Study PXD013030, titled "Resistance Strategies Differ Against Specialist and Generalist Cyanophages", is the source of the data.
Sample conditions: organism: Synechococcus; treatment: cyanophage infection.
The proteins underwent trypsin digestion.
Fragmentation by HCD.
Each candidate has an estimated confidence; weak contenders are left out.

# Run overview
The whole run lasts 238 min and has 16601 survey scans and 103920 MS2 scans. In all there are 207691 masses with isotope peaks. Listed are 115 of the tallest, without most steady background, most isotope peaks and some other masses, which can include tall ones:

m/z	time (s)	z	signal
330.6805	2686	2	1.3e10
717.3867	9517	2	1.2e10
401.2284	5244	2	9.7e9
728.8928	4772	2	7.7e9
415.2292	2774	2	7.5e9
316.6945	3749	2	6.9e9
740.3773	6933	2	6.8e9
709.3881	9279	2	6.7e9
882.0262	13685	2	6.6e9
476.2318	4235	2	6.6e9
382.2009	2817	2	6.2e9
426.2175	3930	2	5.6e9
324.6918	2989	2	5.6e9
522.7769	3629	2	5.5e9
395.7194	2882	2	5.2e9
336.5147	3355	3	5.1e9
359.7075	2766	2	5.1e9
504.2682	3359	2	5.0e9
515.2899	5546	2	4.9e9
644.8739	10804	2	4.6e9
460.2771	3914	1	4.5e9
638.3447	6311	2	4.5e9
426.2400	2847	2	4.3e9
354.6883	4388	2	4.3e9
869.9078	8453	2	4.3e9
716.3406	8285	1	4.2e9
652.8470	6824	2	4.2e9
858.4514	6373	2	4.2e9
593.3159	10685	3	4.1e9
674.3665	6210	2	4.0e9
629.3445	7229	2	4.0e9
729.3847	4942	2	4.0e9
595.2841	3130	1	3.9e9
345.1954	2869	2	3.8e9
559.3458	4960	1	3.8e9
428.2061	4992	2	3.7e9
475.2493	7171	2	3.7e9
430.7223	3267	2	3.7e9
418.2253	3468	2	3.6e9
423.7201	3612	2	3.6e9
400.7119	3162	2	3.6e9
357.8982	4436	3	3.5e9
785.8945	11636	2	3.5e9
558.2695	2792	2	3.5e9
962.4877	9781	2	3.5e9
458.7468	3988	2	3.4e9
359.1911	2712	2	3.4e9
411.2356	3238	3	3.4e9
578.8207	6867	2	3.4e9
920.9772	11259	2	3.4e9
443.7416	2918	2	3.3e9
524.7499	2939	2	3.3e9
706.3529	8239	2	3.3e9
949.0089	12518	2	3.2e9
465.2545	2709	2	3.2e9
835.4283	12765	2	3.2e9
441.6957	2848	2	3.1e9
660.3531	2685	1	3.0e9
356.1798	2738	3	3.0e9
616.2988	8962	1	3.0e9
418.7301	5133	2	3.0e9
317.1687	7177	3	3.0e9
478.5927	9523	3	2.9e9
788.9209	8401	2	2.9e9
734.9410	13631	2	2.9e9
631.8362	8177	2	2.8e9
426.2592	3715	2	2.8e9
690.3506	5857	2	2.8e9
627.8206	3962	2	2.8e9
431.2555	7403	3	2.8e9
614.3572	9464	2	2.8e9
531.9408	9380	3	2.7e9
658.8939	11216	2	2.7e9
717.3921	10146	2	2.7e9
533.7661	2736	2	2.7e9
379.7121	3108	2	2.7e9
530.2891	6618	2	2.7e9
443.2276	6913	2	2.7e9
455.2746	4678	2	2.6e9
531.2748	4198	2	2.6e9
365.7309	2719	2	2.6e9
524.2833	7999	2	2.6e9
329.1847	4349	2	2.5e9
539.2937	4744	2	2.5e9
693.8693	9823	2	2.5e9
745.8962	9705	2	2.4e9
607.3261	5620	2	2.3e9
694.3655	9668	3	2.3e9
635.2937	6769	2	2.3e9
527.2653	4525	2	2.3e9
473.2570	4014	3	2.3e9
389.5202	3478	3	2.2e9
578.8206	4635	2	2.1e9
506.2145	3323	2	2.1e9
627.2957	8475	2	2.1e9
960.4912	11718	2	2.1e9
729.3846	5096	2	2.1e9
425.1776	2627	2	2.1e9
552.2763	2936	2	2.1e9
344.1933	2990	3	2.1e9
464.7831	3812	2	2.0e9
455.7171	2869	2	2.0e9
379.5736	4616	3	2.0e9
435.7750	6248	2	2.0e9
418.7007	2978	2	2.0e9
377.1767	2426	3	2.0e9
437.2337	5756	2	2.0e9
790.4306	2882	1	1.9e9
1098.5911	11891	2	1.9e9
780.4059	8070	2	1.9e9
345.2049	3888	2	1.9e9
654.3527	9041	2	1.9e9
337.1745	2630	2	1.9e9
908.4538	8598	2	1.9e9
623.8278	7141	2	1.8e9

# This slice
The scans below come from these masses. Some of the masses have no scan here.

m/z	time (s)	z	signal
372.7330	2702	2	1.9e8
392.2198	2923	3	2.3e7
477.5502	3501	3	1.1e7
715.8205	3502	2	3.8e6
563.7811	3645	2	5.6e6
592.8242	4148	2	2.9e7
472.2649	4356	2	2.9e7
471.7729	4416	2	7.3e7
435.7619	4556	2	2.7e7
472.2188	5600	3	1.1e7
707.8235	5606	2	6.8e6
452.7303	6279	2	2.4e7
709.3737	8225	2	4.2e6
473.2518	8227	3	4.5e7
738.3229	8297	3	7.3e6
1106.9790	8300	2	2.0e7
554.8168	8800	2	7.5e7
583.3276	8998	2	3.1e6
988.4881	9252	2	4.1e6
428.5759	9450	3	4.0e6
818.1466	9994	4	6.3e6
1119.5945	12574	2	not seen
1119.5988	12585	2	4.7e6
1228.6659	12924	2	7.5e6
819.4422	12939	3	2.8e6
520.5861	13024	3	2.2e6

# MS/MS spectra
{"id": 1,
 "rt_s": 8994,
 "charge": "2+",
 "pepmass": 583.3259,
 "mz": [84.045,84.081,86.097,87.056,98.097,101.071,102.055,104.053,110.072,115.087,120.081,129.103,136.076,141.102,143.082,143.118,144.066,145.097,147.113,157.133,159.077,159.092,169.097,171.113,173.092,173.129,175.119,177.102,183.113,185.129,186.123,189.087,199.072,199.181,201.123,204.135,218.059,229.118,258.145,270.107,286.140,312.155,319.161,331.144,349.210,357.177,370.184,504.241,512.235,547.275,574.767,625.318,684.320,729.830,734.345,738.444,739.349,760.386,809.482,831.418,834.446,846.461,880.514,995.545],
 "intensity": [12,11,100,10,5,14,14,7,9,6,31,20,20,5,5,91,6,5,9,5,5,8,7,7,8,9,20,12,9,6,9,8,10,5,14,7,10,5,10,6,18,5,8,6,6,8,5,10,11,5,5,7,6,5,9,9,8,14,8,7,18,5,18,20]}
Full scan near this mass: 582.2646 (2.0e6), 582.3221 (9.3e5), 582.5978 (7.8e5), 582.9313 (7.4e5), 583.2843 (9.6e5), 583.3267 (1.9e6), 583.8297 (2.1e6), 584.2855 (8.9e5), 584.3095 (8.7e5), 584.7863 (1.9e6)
Candidates, best first: {"[Carbamidomethyl]-IDAAYLLTTK": "80%"}
Peak assignments:
86.10,immonium L/I
143.12,a1
136.08,immonium Y
995.55,y9
129.10,y1-H2O
286.14,b2
880.51,y8
84.08,immonium K-NH3
258.15,a2
738.44,y6
147.11,y1
809.48,y7
357.18,b3
171.11,b1
115.09,internal-AA-CO
349.21,y3
143.08,internal-AA

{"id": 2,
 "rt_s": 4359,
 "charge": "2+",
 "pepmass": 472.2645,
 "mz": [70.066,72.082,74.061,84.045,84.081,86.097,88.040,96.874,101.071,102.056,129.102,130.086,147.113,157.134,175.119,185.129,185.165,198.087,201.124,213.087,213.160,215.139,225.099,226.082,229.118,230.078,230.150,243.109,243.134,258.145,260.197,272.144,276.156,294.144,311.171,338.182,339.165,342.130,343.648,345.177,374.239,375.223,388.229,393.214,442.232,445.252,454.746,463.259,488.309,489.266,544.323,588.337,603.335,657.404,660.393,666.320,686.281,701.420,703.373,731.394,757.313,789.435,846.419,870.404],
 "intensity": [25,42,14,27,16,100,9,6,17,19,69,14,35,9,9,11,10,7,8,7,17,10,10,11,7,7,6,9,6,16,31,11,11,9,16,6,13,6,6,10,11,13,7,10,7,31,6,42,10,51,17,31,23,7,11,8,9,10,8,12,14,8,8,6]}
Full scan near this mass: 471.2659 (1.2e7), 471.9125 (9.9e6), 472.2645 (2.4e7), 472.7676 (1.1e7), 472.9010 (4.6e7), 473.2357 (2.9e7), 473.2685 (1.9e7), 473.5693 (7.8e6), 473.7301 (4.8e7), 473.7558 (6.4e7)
Candidates, best first: {"QNIVNN[Deamidated]IK": "65%", "QNIVN[Deamidated]NIK": "35%"}
Positional isomers that this scan does not fully resolve.
Peak assignments for the leading candidate:
86.10,immonium L/I
129.10,y1-H2O
489.27,y4
463.26,p-H2O++
72.08,immonium V
147.11,y1
588.34,y5
260.20,y2
84.05,immonium Q-NH3
213.16,internal-IV
101.07,a1
84.08,immonium K-NH3
130.09,y1-NH3
375.22,y3
339.17,b3-NH3
226.08,b2-NH3
225.10,b2-H2O
701.42,y6
185.17,internal-IV-CO
243.11,b2
666.32,b6-H2O
201.12,internal-N[Deamidated]I-CO
229.12,internal-N[Deamidated]I
442.23,internal-IVNN[Deamidated]
230.08,internal-NN[Deamidated]
338.18,b3-H2O

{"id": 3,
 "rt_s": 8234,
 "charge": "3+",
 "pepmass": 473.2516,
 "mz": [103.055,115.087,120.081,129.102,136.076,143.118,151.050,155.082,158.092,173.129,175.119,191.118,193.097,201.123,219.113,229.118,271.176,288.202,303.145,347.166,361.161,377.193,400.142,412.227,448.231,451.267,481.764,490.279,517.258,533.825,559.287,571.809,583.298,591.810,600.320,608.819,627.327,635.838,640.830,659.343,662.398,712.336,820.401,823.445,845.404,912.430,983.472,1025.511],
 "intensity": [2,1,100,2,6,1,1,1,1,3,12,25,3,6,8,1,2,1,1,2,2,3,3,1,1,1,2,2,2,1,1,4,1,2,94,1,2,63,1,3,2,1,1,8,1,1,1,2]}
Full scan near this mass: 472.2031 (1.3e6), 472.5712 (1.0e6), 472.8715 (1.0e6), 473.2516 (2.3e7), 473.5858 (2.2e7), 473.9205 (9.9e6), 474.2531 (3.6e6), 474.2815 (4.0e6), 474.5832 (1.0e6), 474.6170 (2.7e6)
Candidates, best first: {"FAGYRPQFYIR": "99%"}
Peak assignments:
120.08,immonium F
600.32,y9++
635.84,y10++
191.12,a2
175.12,y1
823.45,y6
219.11,b2
136.08,immonium Y
571.81,y8++
377.19,internal-GYR
627.33,y10-NH3++
271.18,y2-NH3
490.28,y7++
591.81,y9-NH3++
481.76,y7-NH3++
158.09,y1-NH3
288.20,y2
448.23,internal-AGYR
451.27,y3
412.23,y6++

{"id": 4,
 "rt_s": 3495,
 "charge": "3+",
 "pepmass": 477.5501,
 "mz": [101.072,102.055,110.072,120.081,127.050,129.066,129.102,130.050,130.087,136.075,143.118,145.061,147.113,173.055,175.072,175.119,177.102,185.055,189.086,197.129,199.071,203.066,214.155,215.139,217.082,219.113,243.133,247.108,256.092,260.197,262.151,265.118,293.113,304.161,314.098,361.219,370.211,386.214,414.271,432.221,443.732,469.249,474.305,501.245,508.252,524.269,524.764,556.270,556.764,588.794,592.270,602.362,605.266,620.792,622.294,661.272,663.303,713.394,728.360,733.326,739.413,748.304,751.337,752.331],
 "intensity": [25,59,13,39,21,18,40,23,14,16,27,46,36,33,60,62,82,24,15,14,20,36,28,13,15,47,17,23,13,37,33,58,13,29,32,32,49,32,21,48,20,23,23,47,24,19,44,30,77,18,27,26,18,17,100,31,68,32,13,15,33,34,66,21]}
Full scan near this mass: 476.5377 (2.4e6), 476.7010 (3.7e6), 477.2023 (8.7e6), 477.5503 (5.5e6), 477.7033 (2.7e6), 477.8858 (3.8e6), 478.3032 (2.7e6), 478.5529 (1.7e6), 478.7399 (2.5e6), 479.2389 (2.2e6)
Candidates, best first: {"DGEQDM[Oxidation]HQLVSR": "99%"}
Peak assignments:
556.76,y9-NH3++
175.12,y1
102.06,immonium E
370.21,y6++
501.25,y8++
145.06,a2
173.06,b2
739.41,y6
262.15,y2
361.22,y3
556.27,y9-H2O++
602.36,y5
101.07,immonium Q
474.31,y4
469.25,y8-CH4SO++
443.73,y7++
620.79,y10-H2O++
110.07,immonium H

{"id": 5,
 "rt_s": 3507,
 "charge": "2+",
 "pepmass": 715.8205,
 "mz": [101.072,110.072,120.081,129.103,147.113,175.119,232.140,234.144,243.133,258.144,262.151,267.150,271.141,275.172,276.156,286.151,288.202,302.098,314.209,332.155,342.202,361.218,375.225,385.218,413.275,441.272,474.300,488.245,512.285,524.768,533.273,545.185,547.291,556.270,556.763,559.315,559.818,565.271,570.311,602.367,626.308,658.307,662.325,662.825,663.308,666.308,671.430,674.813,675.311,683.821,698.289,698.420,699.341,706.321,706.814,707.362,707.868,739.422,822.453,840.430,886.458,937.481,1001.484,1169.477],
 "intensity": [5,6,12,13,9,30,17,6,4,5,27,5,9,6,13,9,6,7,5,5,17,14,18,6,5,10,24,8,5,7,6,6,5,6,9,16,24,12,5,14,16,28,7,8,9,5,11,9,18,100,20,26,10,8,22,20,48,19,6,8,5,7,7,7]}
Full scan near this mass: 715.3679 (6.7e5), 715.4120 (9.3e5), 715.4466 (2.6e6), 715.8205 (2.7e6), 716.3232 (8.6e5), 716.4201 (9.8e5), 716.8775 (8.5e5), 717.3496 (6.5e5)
The same neutral mass as scan 4, in a different charge state and at about the same time. Shared peaks include that scan's y1, y2, y3, y4, y5 and y6.
Candidates, best first: {"DGEQDM[Oxidation]HQLVSR": "99%"}
Peak assignments:
683.82,p-CH4SO++
175.12,y1
658.31,y11++
262.15,y2
474.30,y4
706.81,p-H2O++
739.42,y6
626.31,y11-CH4SO++
602.37,y5
361.22,y3
565.27,y9++
556.76,y9-NH3++
937.48,y8-CH4SO
1001.48,y8
302.10,b3
533.27,y9-CH4SO++
556.27,y9-H2O++
822.45,y7-CH4SO
110.07,immonium H
545.19,b5
886.46,y7
101.07,immonium Q

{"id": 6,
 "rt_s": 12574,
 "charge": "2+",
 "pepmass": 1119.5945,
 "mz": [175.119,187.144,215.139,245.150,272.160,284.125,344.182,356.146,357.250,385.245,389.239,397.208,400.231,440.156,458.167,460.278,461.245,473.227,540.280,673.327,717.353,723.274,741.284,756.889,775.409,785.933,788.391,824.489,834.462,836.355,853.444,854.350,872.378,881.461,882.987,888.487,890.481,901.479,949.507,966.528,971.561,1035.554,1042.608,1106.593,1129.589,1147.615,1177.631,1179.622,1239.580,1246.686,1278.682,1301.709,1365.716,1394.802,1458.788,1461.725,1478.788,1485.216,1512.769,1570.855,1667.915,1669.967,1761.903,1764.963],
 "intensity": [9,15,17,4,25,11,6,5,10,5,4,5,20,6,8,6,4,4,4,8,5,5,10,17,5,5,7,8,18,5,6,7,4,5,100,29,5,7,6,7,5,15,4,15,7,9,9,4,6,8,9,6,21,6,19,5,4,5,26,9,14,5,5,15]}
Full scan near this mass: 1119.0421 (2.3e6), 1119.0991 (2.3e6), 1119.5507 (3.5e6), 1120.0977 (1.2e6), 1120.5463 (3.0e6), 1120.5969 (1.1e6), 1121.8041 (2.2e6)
Candidates, best first: {"TLEEPPPQVVFVLATTDPQR via the M+1 peak": "99%"}
Peak assignments:
882.99,y16++
400.23,y3
834.46,y15++
215.14,b2
1764.96,y16
187.14,a2
1667.92,y15
1570.86,y14
175.12,y1
1147.62,y10
1246.69,y11
788.39,y7
901.48,y8
344.18,b3
356.15,internal-EEP
717.35,y6
385.25,internal-VLAT
785.93,y14++
473.23,b4

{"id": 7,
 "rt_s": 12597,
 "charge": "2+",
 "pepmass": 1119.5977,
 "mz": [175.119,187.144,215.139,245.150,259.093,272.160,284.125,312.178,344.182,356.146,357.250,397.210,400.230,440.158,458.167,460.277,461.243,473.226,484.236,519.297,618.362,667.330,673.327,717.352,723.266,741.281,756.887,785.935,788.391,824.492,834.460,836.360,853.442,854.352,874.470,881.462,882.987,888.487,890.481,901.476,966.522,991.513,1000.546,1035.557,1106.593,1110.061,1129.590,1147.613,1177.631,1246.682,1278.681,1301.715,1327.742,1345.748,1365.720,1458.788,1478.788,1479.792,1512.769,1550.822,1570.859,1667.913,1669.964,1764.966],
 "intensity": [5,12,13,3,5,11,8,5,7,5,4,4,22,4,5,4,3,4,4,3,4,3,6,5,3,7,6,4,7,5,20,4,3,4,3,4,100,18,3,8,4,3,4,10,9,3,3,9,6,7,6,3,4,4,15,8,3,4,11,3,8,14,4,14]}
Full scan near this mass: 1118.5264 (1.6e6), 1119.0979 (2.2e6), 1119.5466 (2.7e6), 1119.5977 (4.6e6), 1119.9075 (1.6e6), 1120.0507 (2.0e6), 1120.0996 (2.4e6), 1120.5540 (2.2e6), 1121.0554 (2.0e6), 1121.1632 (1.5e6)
Candidates, best first: {"TLEEPPPQVVFVLATTDPQR via the M+1 peak": "99%"}
Peak assignments:
882.99,y16++
400.23,y3
834.46,y15++
1764.97,y16
1667.91,y15
215.14,b2
187.14,a2
1147.61,y10
1570.86,y14
901.48,y8
1246.68,y11
788.39,y7
344.18,b3
175.12,y1
717.35,y6
259.09,internal-EE
356.15,internal-EEP
618.36,internal-PPPQVV
785.94,y14++
473.23,b4
1327.74,y12-H2O
1000.55,y9
1345.75,y12
874.47,y16-NH3++
667.33,b6
991.51,b9

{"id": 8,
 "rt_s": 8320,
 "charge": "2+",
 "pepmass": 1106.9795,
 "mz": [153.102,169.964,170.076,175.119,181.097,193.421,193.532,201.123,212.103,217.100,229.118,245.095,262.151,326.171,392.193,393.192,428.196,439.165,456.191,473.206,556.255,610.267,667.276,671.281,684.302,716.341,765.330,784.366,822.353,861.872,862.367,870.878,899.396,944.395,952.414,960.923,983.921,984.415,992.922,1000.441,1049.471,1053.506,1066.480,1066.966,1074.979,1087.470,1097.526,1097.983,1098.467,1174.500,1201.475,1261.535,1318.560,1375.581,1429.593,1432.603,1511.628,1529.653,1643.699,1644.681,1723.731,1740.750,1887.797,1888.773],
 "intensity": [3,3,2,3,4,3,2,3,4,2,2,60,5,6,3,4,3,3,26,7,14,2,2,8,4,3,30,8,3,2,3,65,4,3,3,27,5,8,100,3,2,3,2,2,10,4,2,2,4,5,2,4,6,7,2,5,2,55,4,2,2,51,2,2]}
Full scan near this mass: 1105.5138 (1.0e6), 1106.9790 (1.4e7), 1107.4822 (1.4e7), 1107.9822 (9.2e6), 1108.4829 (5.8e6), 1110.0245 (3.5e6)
Candidates, best first: {"DLPM[Oxidation]PNPGGGSSSTDIDYMSR": "99%"}
Peak assignments:
992.92,y19++
870.88,y17++
245.10,internal-PM[Oxidation]
1529.65,y15
1740.75,y17
765.33,y15++
960.92,y19-CH4SO++
456.19,internal-PM[Oxidation]PN
556.26,y4
1074.98,p-CH4SO++
671.28,y5
784.37,y6
984.42,y19-NH3++
473.21,b4
1375.58,y13
326.17,b3
1318.56,y12
1432.60,y14
1174.50,y10
262.15,y2
983.92,y19-H2O++
1098.47,p-NH3++
212.10,internal-PN
393.19,y3
684.30,b6
1261.54,y11
1087.47,y9
899.40,y7
1643.70,y16
952.41,b10
862.37,y17-NH3++
1000.44,y8
944.40,y18++
201.12,a2
175.12,y1
822.35,y16++
861.87,y17-H2O++
1429.59,b15
1049.47,y20++
1723.73,y17-NH3
667.28,b6-NH3
229.12,b2
1887.80,y18
217.10,internal-PM[Oxidation]-CO
610.27,internal-PM[Oxidation]PNPG

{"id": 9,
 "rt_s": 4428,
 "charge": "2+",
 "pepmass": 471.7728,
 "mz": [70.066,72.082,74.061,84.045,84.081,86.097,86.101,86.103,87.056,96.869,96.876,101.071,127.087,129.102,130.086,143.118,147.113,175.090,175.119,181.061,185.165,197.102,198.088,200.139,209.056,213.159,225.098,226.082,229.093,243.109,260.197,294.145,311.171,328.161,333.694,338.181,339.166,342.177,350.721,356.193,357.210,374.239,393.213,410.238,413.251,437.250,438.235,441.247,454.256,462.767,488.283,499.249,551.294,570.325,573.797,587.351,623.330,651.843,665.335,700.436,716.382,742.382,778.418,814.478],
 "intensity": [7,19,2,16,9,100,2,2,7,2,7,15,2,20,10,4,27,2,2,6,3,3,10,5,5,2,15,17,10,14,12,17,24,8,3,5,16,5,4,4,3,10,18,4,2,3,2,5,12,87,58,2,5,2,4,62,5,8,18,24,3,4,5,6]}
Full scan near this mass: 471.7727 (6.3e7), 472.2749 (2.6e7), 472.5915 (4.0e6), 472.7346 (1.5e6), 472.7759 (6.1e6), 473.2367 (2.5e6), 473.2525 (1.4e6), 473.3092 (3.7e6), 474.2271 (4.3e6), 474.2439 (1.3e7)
Candidates, best first: {"QNIVNNIK": "99%"}
Peak assignments:
86.10,immonium L/I
462.77,p-H2O++
587.35,y5
488.28,y4
147.11,y1
700.44,y6
129.10,y1-H2O
72.08,immonium V
665.34,b6-H2O
226.08,b2-NH3
84.05,immonium Q-NH3
339.17,b3-NH3
225.10,b2-H2O
101.07,a1
243.11,b2
260.20,y2
229.09,internal-NN
374.24,y3
130.09,y1-NH3
84.08,immonium K-NH3
328.16,internal-VNN
87.06,immonium N
814.48,y7
778.42,b7-H2O
441.25,internal-NIVN
551.29,b5-H2O
338.18,b3-H2O
342.18,internal-NNI
356.19,b3
350.72,y6++
357.21,y3-NH3
185.17,internal-IV-CO
437.25,b4-H2O
213.16,internal-IV
438.24,b4-NH3
570.33,y5-NH3

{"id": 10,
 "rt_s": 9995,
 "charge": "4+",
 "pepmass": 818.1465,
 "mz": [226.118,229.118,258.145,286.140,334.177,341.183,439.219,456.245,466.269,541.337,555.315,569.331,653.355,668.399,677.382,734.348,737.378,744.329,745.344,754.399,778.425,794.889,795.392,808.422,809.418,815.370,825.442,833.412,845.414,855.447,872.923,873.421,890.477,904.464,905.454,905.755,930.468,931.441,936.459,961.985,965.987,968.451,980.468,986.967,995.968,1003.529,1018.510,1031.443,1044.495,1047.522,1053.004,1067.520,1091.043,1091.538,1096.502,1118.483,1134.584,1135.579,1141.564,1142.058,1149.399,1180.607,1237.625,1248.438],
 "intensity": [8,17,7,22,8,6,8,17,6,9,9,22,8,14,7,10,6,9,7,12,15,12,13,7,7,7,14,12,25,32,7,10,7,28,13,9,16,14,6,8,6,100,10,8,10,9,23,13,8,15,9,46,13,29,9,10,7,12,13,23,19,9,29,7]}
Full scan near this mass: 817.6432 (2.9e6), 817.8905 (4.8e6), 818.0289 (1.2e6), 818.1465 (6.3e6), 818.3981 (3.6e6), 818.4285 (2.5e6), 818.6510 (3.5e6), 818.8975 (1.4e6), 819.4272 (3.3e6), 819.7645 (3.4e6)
Candidates, best first: {"EDAGPTAHPVKPAEYQAIDNFYTTTIYEK": "90%"}
Peak assignments:
855.45,y7
1018.51,y8
1047.52,y28+++
754.40,y6
873.42,b17-H2O++ M+1
1053.00,b20++
653.36,y5
986.97,b19-H2O++
1044.50,b20-NH3++
439.22,y3
226.12,internal-AGP
872.92,b17-H2O++
258.15,y2-H2O
737.38,y6-NH3

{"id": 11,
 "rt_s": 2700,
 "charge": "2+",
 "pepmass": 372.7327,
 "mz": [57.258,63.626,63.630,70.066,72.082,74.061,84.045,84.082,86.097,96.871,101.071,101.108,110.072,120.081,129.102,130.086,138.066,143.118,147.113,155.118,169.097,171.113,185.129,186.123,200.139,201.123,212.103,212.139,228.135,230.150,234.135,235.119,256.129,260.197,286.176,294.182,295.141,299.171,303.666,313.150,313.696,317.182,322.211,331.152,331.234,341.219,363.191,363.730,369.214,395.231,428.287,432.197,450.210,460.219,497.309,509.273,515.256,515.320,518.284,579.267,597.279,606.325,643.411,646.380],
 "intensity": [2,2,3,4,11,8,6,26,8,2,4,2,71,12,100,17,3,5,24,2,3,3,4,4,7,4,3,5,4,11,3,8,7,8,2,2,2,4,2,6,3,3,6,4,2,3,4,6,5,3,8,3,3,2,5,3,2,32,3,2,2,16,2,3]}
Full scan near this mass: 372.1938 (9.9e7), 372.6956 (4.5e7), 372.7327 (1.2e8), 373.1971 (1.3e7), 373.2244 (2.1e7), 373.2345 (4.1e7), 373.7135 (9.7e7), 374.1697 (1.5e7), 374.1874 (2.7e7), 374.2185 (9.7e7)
Candidates, best first: {"TKSPALK": "90%"}
Peak assignments:
129.10,y1-H2O
515.32,y5
84.08,immonium K-NH3
147.11,y1
130.09,y1-NH3
230.15,b2
428.29,y4
260.20,y2
74.06,a1
86.10,immonium L/I
256.13,internal-SPA
322.21,y6++
363.73,p-H2O++
497.31,y5-H2O
212.14,b2-H2O
369.21,internal-SPAL
299.17,b3-H2O
70.07,immonium P
234.14,b5-H2O++
317.18,b3
313.70,y6-NH3++
331.23,y3
643.41,y6
101.11,immonium K

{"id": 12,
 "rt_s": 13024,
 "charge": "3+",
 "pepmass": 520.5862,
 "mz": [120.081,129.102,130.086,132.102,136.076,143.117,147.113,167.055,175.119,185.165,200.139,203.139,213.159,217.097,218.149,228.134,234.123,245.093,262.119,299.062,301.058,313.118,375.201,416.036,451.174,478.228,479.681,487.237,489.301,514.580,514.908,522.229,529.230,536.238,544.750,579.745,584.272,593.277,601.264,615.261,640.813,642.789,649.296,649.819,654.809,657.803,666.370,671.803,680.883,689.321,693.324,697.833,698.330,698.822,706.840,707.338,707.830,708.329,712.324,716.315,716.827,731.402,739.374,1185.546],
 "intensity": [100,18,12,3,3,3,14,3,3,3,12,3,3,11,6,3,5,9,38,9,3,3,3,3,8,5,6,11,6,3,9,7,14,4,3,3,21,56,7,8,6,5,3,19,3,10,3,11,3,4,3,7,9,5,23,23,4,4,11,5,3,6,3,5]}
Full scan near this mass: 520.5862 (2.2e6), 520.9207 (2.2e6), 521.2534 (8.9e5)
Candidates, best first: {"FNIPDFEGLSALAK plus a calcium ion in place of two protons (+37.947 Da), site not determined": "90%"}
Peak assignments:
120.08,immonium F
593.28,y11++
262.12,b2
707.34,y13++ M+1
706.84,y13++
584.27,y11-H2O++
649.82,y12++
129.10,y1-H2O
147.11,y1
200.14,y2-H2O
130.09,y1-NH3
487.24,y9++
514.91,p-NH3+++
698.33,y13-NH3++
245.09,b2-NH3
697.83,y13-H2O++
489.30,y5
640.81,y12-H2O++
218.15,y2
1185.55,y11
234.12,a2
478.23,y9-H2O++
536.24,y10-NH3++
228.13,internal-NI
375.20,b3
544.75,y10++
514.58,p-H2O+++

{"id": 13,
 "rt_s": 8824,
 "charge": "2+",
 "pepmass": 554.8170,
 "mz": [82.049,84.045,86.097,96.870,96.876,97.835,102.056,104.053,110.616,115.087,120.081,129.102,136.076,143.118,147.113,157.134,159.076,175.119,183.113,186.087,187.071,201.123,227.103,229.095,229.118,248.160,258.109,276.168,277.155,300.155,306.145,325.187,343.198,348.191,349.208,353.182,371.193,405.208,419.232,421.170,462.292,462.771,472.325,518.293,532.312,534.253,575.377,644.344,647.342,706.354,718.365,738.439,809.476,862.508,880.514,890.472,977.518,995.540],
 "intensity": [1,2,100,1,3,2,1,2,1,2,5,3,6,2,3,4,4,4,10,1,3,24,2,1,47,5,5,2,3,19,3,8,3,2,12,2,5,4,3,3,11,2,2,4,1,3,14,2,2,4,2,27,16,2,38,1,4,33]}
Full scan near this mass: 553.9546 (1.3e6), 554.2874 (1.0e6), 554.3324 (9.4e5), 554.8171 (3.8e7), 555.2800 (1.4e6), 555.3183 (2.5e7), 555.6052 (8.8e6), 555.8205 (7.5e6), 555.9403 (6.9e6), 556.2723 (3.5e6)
Candidates, best first: {"IDAAYLLTTK": "99%"}
Peak assignments:
86.10,immonium L/I
229.12,b2
880.51,y8
995.54,y9
738.44,y6
201.12,a2
300.16,b3
809.48,y7
575.38,y5
349.21,y3
462.29,y4
136.08,immonium Y
248.16,y2
258.11,internal-DAA
371.19,b4
159.08,internal-DA-CO
534.25,b5
129.10,y1-H2O
147.11,y1
419.23,internal-AAYL
421.17,internal-DAAY
277.16,internal-YL
187.07,internal-DA
343.20,a4
306.15,internal-AAY
647.34,b6
348.19,internal-AYL
353.18,b4-H2O
862.51,y8-H2O

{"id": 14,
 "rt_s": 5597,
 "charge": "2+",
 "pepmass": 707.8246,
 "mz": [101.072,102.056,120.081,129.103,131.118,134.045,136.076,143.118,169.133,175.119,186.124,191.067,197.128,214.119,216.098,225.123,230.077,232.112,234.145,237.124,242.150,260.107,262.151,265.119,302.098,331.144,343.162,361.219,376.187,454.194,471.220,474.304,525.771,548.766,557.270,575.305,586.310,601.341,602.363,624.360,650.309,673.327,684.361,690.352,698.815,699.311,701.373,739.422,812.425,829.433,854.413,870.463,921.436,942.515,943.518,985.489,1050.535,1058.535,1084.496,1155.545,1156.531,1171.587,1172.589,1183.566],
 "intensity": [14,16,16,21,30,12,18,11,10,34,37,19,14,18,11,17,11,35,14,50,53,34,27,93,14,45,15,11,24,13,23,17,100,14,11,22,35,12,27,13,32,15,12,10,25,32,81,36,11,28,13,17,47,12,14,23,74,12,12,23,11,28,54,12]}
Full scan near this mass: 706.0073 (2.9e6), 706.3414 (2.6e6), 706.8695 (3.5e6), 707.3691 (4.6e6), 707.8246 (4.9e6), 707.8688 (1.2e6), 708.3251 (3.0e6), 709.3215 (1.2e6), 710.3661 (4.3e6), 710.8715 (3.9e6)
Compared with scan 5, this peptide measures about 15.99 Da lighter. Shared peaks include that scan's b3, y1, y2, y3, y4, y5 and y6. Shifted by that mass, divided by the ion's charge: scan 5's y7 to 870.46, y8 to 985.49, y11++ to 650.31.
Candidates, best first: {"DGEQDMHQLVSR": "99%"}
Peak assignments:
739.42,y6
175.12,y1
699.31,p-NH3++
650.31,y11++
602.36,y5
262.15,y2
698.82,p-H2O++
985.49,y8
474.30,y4
870.46,y7
102.06,immonium E
548.77,y9-NH3++
101.07,immonium Q
302.10,b3
361.22,y3

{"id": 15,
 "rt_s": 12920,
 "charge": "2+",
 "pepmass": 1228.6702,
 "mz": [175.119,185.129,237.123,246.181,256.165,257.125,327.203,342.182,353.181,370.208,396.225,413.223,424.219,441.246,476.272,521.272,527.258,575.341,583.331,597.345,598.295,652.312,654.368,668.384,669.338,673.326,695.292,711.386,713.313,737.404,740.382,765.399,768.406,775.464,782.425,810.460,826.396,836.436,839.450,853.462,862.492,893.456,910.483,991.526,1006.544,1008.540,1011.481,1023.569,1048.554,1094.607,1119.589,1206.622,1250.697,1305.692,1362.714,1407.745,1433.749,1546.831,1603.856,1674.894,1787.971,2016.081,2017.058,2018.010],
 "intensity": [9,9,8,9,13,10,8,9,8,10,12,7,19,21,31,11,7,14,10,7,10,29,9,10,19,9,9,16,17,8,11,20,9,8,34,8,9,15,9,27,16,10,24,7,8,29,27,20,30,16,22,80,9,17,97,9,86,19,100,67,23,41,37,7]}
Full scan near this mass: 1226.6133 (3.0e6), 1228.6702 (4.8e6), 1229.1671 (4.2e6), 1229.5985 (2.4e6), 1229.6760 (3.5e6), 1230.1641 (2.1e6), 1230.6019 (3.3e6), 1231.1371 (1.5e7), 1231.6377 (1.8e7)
Candidates, best first: {"LAAANPMLAGLAGVSAGESSLVTEVK": "90%"}
Peak assignments:
1603.86,y17
1362.71,y14
1433.75,y15
1206.62,y12
1674.89,y18
2016.08,y21
782.43,b8
476.27,y4
1048.55,y10
1008.54,y21++
652.31,b7-NH3
853.46,b9
910.48,b10
1787.97,y19
1119.59,y11
441.25,b5
765.40,b8-NH3
1023.57,b11
669.34,b7
1546.83,y16
424.22,b5-NH3
1305.69,y13
1094.61,b12
862.49,y8
836.44,b9-NH3
575.34,y5
256.17,b3
521.27,b6-NH3
583.33,internal-PMLAGL
257.13,internal-AAN
893.46,b10-NH3
1250.70,b14
246.18,y2
185.13,b2
327.20,b4
1006.54,b11-NH3
775.46,y7
413.22,internal-PMLA
991.53,y9

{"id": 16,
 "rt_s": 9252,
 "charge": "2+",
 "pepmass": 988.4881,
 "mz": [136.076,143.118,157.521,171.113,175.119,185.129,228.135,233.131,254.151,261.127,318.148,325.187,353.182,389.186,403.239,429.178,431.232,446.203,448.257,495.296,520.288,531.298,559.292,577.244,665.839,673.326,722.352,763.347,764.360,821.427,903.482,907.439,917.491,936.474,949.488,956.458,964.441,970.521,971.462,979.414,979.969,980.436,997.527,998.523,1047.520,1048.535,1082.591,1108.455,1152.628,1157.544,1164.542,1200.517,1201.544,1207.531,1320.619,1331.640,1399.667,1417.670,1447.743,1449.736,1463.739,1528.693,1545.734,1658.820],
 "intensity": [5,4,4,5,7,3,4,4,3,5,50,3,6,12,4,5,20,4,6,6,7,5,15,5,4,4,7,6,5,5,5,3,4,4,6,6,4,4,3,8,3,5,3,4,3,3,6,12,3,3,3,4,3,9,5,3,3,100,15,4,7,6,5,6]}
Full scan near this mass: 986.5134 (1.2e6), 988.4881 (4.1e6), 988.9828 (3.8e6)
Candidates, best first: {"GLM[Oxidation]LQPIVESESVDEDAK": "90%"}
Peak assignments:
1417.67,y13
318.15,b3
431.23,b4
559.29,b5
1108.46,y10
389.19,internal-M[Oxidation]LQ
1207.53,y11
979.41,y9
495.30,b5-CH4SO
1528.69,y14-NH3
763.35,y7
1658.82,y15
764.36,y14-H2O++
171.11,b2
1545.73,y14
531.30,a5
261.13,internal-LM[Oxidation]
1320.62,y12
577.24,y5
403.24,a4
233.13,internal-LM[Oxidation]-CO
143.12,a2
979.97,p-NH3++
1399.67,y13-H2O
254.15,b3-CH4SO
997.53,b9

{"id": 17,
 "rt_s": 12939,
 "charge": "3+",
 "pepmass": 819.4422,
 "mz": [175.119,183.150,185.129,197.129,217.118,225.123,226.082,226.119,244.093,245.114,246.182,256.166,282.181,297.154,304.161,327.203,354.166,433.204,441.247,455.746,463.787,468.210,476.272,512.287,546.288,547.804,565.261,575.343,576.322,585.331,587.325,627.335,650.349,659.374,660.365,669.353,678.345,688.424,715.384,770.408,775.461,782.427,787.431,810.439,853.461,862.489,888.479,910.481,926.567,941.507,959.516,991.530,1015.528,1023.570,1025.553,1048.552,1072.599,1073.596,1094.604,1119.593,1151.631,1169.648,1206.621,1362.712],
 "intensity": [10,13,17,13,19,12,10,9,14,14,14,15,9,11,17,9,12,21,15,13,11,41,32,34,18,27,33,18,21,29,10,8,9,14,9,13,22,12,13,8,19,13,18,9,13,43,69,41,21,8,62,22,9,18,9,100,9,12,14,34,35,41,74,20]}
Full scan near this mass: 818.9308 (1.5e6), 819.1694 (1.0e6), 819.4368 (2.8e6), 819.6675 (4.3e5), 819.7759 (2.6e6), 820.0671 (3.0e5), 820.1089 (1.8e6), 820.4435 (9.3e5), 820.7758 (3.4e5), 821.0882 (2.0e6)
The same neutral mass as scan 15, at another charge and at about the same time. The peaks in common include that scan's y5, y7, y8, y9, y10, y11, y12 and y14.
Candidates, best first: {"LAAANPMLAGLAGVSAGESSLVTEVK": "99%"}
Peak assignments:
1048.55,y10
1206.62,y12
862.49,y8
910.48,b10
1151.63,b13
1119.59,y11
476.27,y4
991.53,y9
1362.71,y14
775.46,y7
1023.57,b11
575.34,y5
185.13,b2
256.17,b3
441.25,b5
1094.60,b12
246.18,y2
853.46,b9
782.43,b8
688.42,y6
327.20,b4

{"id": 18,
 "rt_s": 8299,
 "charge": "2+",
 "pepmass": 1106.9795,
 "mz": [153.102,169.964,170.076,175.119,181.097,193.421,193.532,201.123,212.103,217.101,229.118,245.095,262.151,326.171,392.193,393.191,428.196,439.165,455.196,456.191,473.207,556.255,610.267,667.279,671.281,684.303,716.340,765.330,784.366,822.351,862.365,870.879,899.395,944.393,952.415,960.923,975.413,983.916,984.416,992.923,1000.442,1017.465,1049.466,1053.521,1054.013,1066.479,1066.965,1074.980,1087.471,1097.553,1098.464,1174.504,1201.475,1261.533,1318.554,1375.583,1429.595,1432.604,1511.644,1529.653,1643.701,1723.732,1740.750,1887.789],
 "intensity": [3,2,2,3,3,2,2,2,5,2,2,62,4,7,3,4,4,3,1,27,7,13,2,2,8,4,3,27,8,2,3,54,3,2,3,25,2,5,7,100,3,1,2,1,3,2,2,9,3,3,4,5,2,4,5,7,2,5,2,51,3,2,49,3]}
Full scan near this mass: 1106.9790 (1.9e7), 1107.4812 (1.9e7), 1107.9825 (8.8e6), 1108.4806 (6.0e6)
Same precursor as scan 8 and at about the same time. The peaks in common include that scan's y16, y16++, y17, y17++, y18, y18++, y19++ and y20++.
Candidates, best first: {"DLPM[Oxidation]PNPGGGSSSTDIDYMSR": "99%"}
Peak assignments:
992.92,y19++
245.10,internal-PM[Oxidation]
870.88,y17++
1529.65,y15
1740.75,y17
765.33,y15++
456.19,internal-PM[Oxidation]PN
960.92,y19-CH4SO++
556.26,y4
1074.98,p-CH4SO++
784.37,y6
671.28,y5
984.42,y19-NH3++
473.21,b4
1375.58,y13
326.17,b3
1318.55,y12
1432.60,y14
1174.50,y10
212.10,internal-PN
983.92,y19-H2O++
393.19,y3
684.30,b6
262.15,y2
1098.46,p-NH3++
1261.53,y11
899.40,y7
1087.47,y9
1643.70,y16
1000.44,y8
175.12,y1
1887.79,y18
952.42,b10
862.37,y17-NH3++
944.39,y18++
1429.60,b15
201.12,a2
1723.73,y17-NH3
822.35,y16++
217.10,internal-PM[Oxidation]-CO
667.28,b6-NH3
1511.64,y15-H2O
1049.47,y20++
229.12,b2
610.27,internal-PM[Oxidation]PNPG
455.20,b4-H2O
1017.47,y20-CH4SO++

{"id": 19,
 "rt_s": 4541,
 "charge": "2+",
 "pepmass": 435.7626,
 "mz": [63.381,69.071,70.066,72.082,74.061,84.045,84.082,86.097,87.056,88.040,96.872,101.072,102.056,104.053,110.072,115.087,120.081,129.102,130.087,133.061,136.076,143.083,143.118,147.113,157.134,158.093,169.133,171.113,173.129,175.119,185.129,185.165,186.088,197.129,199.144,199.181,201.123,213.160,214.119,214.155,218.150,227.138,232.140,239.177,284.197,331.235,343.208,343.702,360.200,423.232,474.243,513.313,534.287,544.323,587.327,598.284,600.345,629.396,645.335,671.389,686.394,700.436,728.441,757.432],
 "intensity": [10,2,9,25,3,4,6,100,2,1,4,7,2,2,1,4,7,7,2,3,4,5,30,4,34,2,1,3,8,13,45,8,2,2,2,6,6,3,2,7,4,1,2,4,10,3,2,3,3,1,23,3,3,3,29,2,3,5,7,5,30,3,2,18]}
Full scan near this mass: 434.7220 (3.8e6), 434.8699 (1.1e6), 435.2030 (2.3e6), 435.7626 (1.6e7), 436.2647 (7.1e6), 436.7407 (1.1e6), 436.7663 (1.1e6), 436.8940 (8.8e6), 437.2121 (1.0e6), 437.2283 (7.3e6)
Candidates, best first: {"IAVLNQGR": "99%"}
Peak assignments:
86.10,immonium L/I
185.13,b2
157.13,a2
686.39,y6
143.12,internal-AV-CO
587.33,y5
72.08,immonium V
474.24,y4
757.43,y7
175.12,y1
284.20,b3
185.17,internal-VL-CO
101.07,immonium Q
84.05,immonium Q-NH3
213.16,internal-VL
360.20,y3
171.11,internal-AV
343.70,y6++
232.14,y2
186.09,internal-QG
87.06,immonium N
158.09,y1-NH3

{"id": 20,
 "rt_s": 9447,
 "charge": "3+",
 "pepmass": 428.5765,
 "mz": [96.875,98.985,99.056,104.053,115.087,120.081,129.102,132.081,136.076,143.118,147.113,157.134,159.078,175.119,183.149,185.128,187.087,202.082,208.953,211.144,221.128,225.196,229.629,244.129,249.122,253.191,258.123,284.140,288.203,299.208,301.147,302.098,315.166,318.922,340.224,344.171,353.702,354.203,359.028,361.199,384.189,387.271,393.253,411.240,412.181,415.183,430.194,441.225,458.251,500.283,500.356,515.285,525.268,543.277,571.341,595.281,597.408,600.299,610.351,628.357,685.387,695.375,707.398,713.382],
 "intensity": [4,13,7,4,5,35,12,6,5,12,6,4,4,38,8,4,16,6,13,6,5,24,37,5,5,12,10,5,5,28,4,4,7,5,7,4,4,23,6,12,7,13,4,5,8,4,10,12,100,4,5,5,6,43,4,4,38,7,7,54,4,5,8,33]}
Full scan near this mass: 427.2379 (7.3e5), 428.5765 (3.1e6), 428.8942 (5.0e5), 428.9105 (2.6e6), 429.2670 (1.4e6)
Candidates, best first: {"KDADLIGIPWR": "99%"}
Peak assignments:
458.25,y3
628.36,y5
543.28,b5
175.12,y1
229.63,y3++
713.38,b7
441.23,y3-NH3
361.20,y2
430.19,b4
183.15,internal-IP-CO
412.18,b4-H2O
315.17,b3
525.27,b5-H2O
211.14,internal-IP
695.38,b7-H2O
244.13,b2
515.29,a5
284.14,internal-PW
685.39,a7
344.17,y2-NH3
415.18,internal-DADL
302.10,internal-DAD
571.34,y4

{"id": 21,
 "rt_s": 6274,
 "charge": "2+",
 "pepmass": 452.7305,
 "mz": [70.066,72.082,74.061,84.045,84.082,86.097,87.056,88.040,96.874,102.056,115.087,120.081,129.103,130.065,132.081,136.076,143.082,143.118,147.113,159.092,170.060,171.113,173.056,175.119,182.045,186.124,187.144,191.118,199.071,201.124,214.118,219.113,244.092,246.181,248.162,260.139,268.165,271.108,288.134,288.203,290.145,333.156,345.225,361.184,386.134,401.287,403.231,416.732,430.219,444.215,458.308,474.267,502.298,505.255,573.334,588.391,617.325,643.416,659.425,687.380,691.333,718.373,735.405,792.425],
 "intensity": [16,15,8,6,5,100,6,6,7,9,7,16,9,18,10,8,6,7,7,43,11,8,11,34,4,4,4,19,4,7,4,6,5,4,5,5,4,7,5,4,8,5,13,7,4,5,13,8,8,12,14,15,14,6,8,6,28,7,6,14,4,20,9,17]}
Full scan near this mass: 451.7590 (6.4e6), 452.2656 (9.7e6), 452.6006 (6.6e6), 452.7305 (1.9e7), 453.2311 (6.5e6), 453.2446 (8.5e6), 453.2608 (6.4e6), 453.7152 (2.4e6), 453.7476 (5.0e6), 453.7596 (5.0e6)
Candidates, best first: {"WTDVIDR": "99%"}
Peak assignments:
86.10,immonium L/I
159.09,immonium W
175.12,y1
617.33,y5
718.37,y6
72.08,immonium V
502.30,y4
403.23,y3
444.22,p-NH3++
74.06,immonium T
290.15,y2
88.04,immonium D
260.14,a2
288.13,b2

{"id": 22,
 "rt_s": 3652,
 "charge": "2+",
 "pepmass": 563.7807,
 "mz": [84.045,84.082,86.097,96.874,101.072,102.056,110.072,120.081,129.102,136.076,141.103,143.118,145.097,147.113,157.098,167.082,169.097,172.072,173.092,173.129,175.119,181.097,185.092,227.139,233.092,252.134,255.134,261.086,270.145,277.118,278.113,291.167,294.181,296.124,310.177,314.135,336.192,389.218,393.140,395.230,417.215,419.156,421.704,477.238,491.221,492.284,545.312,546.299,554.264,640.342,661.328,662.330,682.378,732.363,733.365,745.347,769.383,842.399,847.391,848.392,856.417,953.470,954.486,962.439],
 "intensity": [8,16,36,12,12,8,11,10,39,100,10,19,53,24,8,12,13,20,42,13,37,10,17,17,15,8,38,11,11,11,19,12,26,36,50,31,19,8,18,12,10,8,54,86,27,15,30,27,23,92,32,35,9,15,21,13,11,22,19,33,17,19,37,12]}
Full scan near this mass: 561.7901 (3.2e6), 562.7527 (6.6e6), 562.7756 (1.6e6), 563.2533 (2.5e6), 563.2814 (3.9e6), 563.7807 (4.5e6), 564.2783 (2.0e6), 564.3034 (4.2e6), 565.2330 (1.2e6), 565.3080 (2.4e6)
Candidates, best first: {"ATPSEPSPPSR via the M+1 peak": "99%"}
Peak assignments:
640.34,y6
477.24,y9++
145.10,a2
173.09,b2
175.12,y1
296.12,internal-PSE-H2O
314.14,internal-PSE
953.47,y9
856.42,y8
769.38,y7
270.15,b3
252.13,b3-H2O
102.06,immonium E
84.05,immonium E-H2O

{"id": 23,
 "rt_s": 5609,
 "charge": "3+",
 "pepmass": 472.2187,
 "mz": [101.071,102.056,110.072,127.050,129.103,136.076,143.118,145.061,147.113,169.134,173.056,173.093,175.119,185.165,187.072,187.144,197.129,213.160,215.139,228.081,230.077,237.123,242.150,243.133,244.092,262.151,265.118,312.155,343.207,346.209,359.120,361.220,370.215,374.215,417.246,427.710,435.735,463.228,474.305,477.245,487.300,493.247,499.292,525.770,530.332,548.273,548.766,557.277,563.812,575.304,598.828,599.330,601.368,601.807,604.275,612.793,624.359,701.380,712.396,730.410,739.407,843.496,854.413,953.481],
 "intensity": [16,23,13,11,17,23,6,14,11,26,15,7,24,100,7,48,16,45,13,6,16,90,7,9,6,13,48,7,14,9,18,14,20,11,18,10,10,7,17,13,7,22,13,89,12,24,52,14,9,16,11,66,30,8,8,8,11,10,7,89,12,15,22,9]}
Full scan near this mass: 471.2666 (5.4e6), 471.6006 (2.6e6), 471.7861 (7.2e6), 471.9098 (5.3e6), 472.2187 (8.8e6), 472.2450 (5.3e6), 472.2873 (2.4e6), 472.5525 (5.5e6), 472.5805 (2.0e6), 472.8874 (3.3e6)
The same neutral mass as scan 14, at another charge and at about the same time. Recurring here: that scan's y1, y2, y3 and y4.
Candidates, best first: {"DGEQDMHQLVSR": "99%"}
Peak assignments:
548.77,y9-NH3++
548.27,y9-H2O++
175.12,y1
102.06,immonium E
493.25,y8++
370.22,y6++
474.31,y4
101.07,immonium Q
173.06,b2
361.22,y3
343.21,y3-H2O
145.06,a2
557.28,y9++
262.15,y2
110.07,immonium H
435.74,y7++
612.79,y10-H2O++
Looks chimeric with: TYVPVDDHIAQR [z=3] - b2 265.12, y3 374.22, y4 487.30, y5 624.36, y7 854.41, y8 953.48

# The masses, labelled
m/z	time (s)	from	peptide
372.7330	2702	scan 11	TKSPALK
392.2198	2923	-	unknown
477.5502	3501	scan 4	DGEQDM[Oxidation]HQLVSR
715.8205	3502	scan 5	DGEQDM[Oxidation]HQLVSR
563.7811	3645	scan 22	ATPSEPSPPSR via the M+1 peak
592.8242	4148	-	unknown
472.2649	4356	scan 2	QNIVNN[Deamidated]IK (site uncertain)
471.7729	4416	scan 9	QNIVNNIK
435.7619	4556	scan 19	IAVLNQGR
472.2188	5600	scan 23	DGEQDMHQLVSR
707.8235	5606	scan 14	DGEQDMHQLVSR
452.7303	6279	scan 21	WTDVIDR
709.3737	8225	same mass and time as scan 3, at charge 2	FAGYRPQFYIR
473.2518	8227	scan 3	FAGYRPQFYIR
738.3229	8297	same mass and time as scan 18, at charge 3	DLPM[Oxidation]PNPGGGSSSTDIDYMSR
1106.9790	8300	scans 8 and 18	DLPM[Oxidation]PNPGGGSSSTDIDYMSR
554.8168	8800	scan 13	IDAAYLLTTK
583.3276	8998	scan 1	[Carbamidomethyl]-IDAAYLLTTK (uncertain)
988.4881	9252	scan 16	GLM[Oxidation]LQPIVESESVDEDAK
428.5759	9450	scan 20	KDADLIGIPWR
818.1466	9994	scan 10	EDAGPTAHPVKPAEYQAIDNFYTTTIYEK
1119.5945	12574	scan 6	TLEEPPPQVVFVLATTDPQR via the M+1 peak
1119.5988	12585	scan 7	TLEEPPPQVVFVLATTDPQR via the M+1 peak
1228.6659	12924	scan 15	LAAANPMLAGLAGVSAGESSLVTEVK
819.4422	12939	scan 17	LAAANPMLAGLAGVSAGESSLVTEVK
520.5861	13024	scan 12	FNIPDFEGLSALAK plus a calcium ion in place of two protons (+37.947 Da), site not determined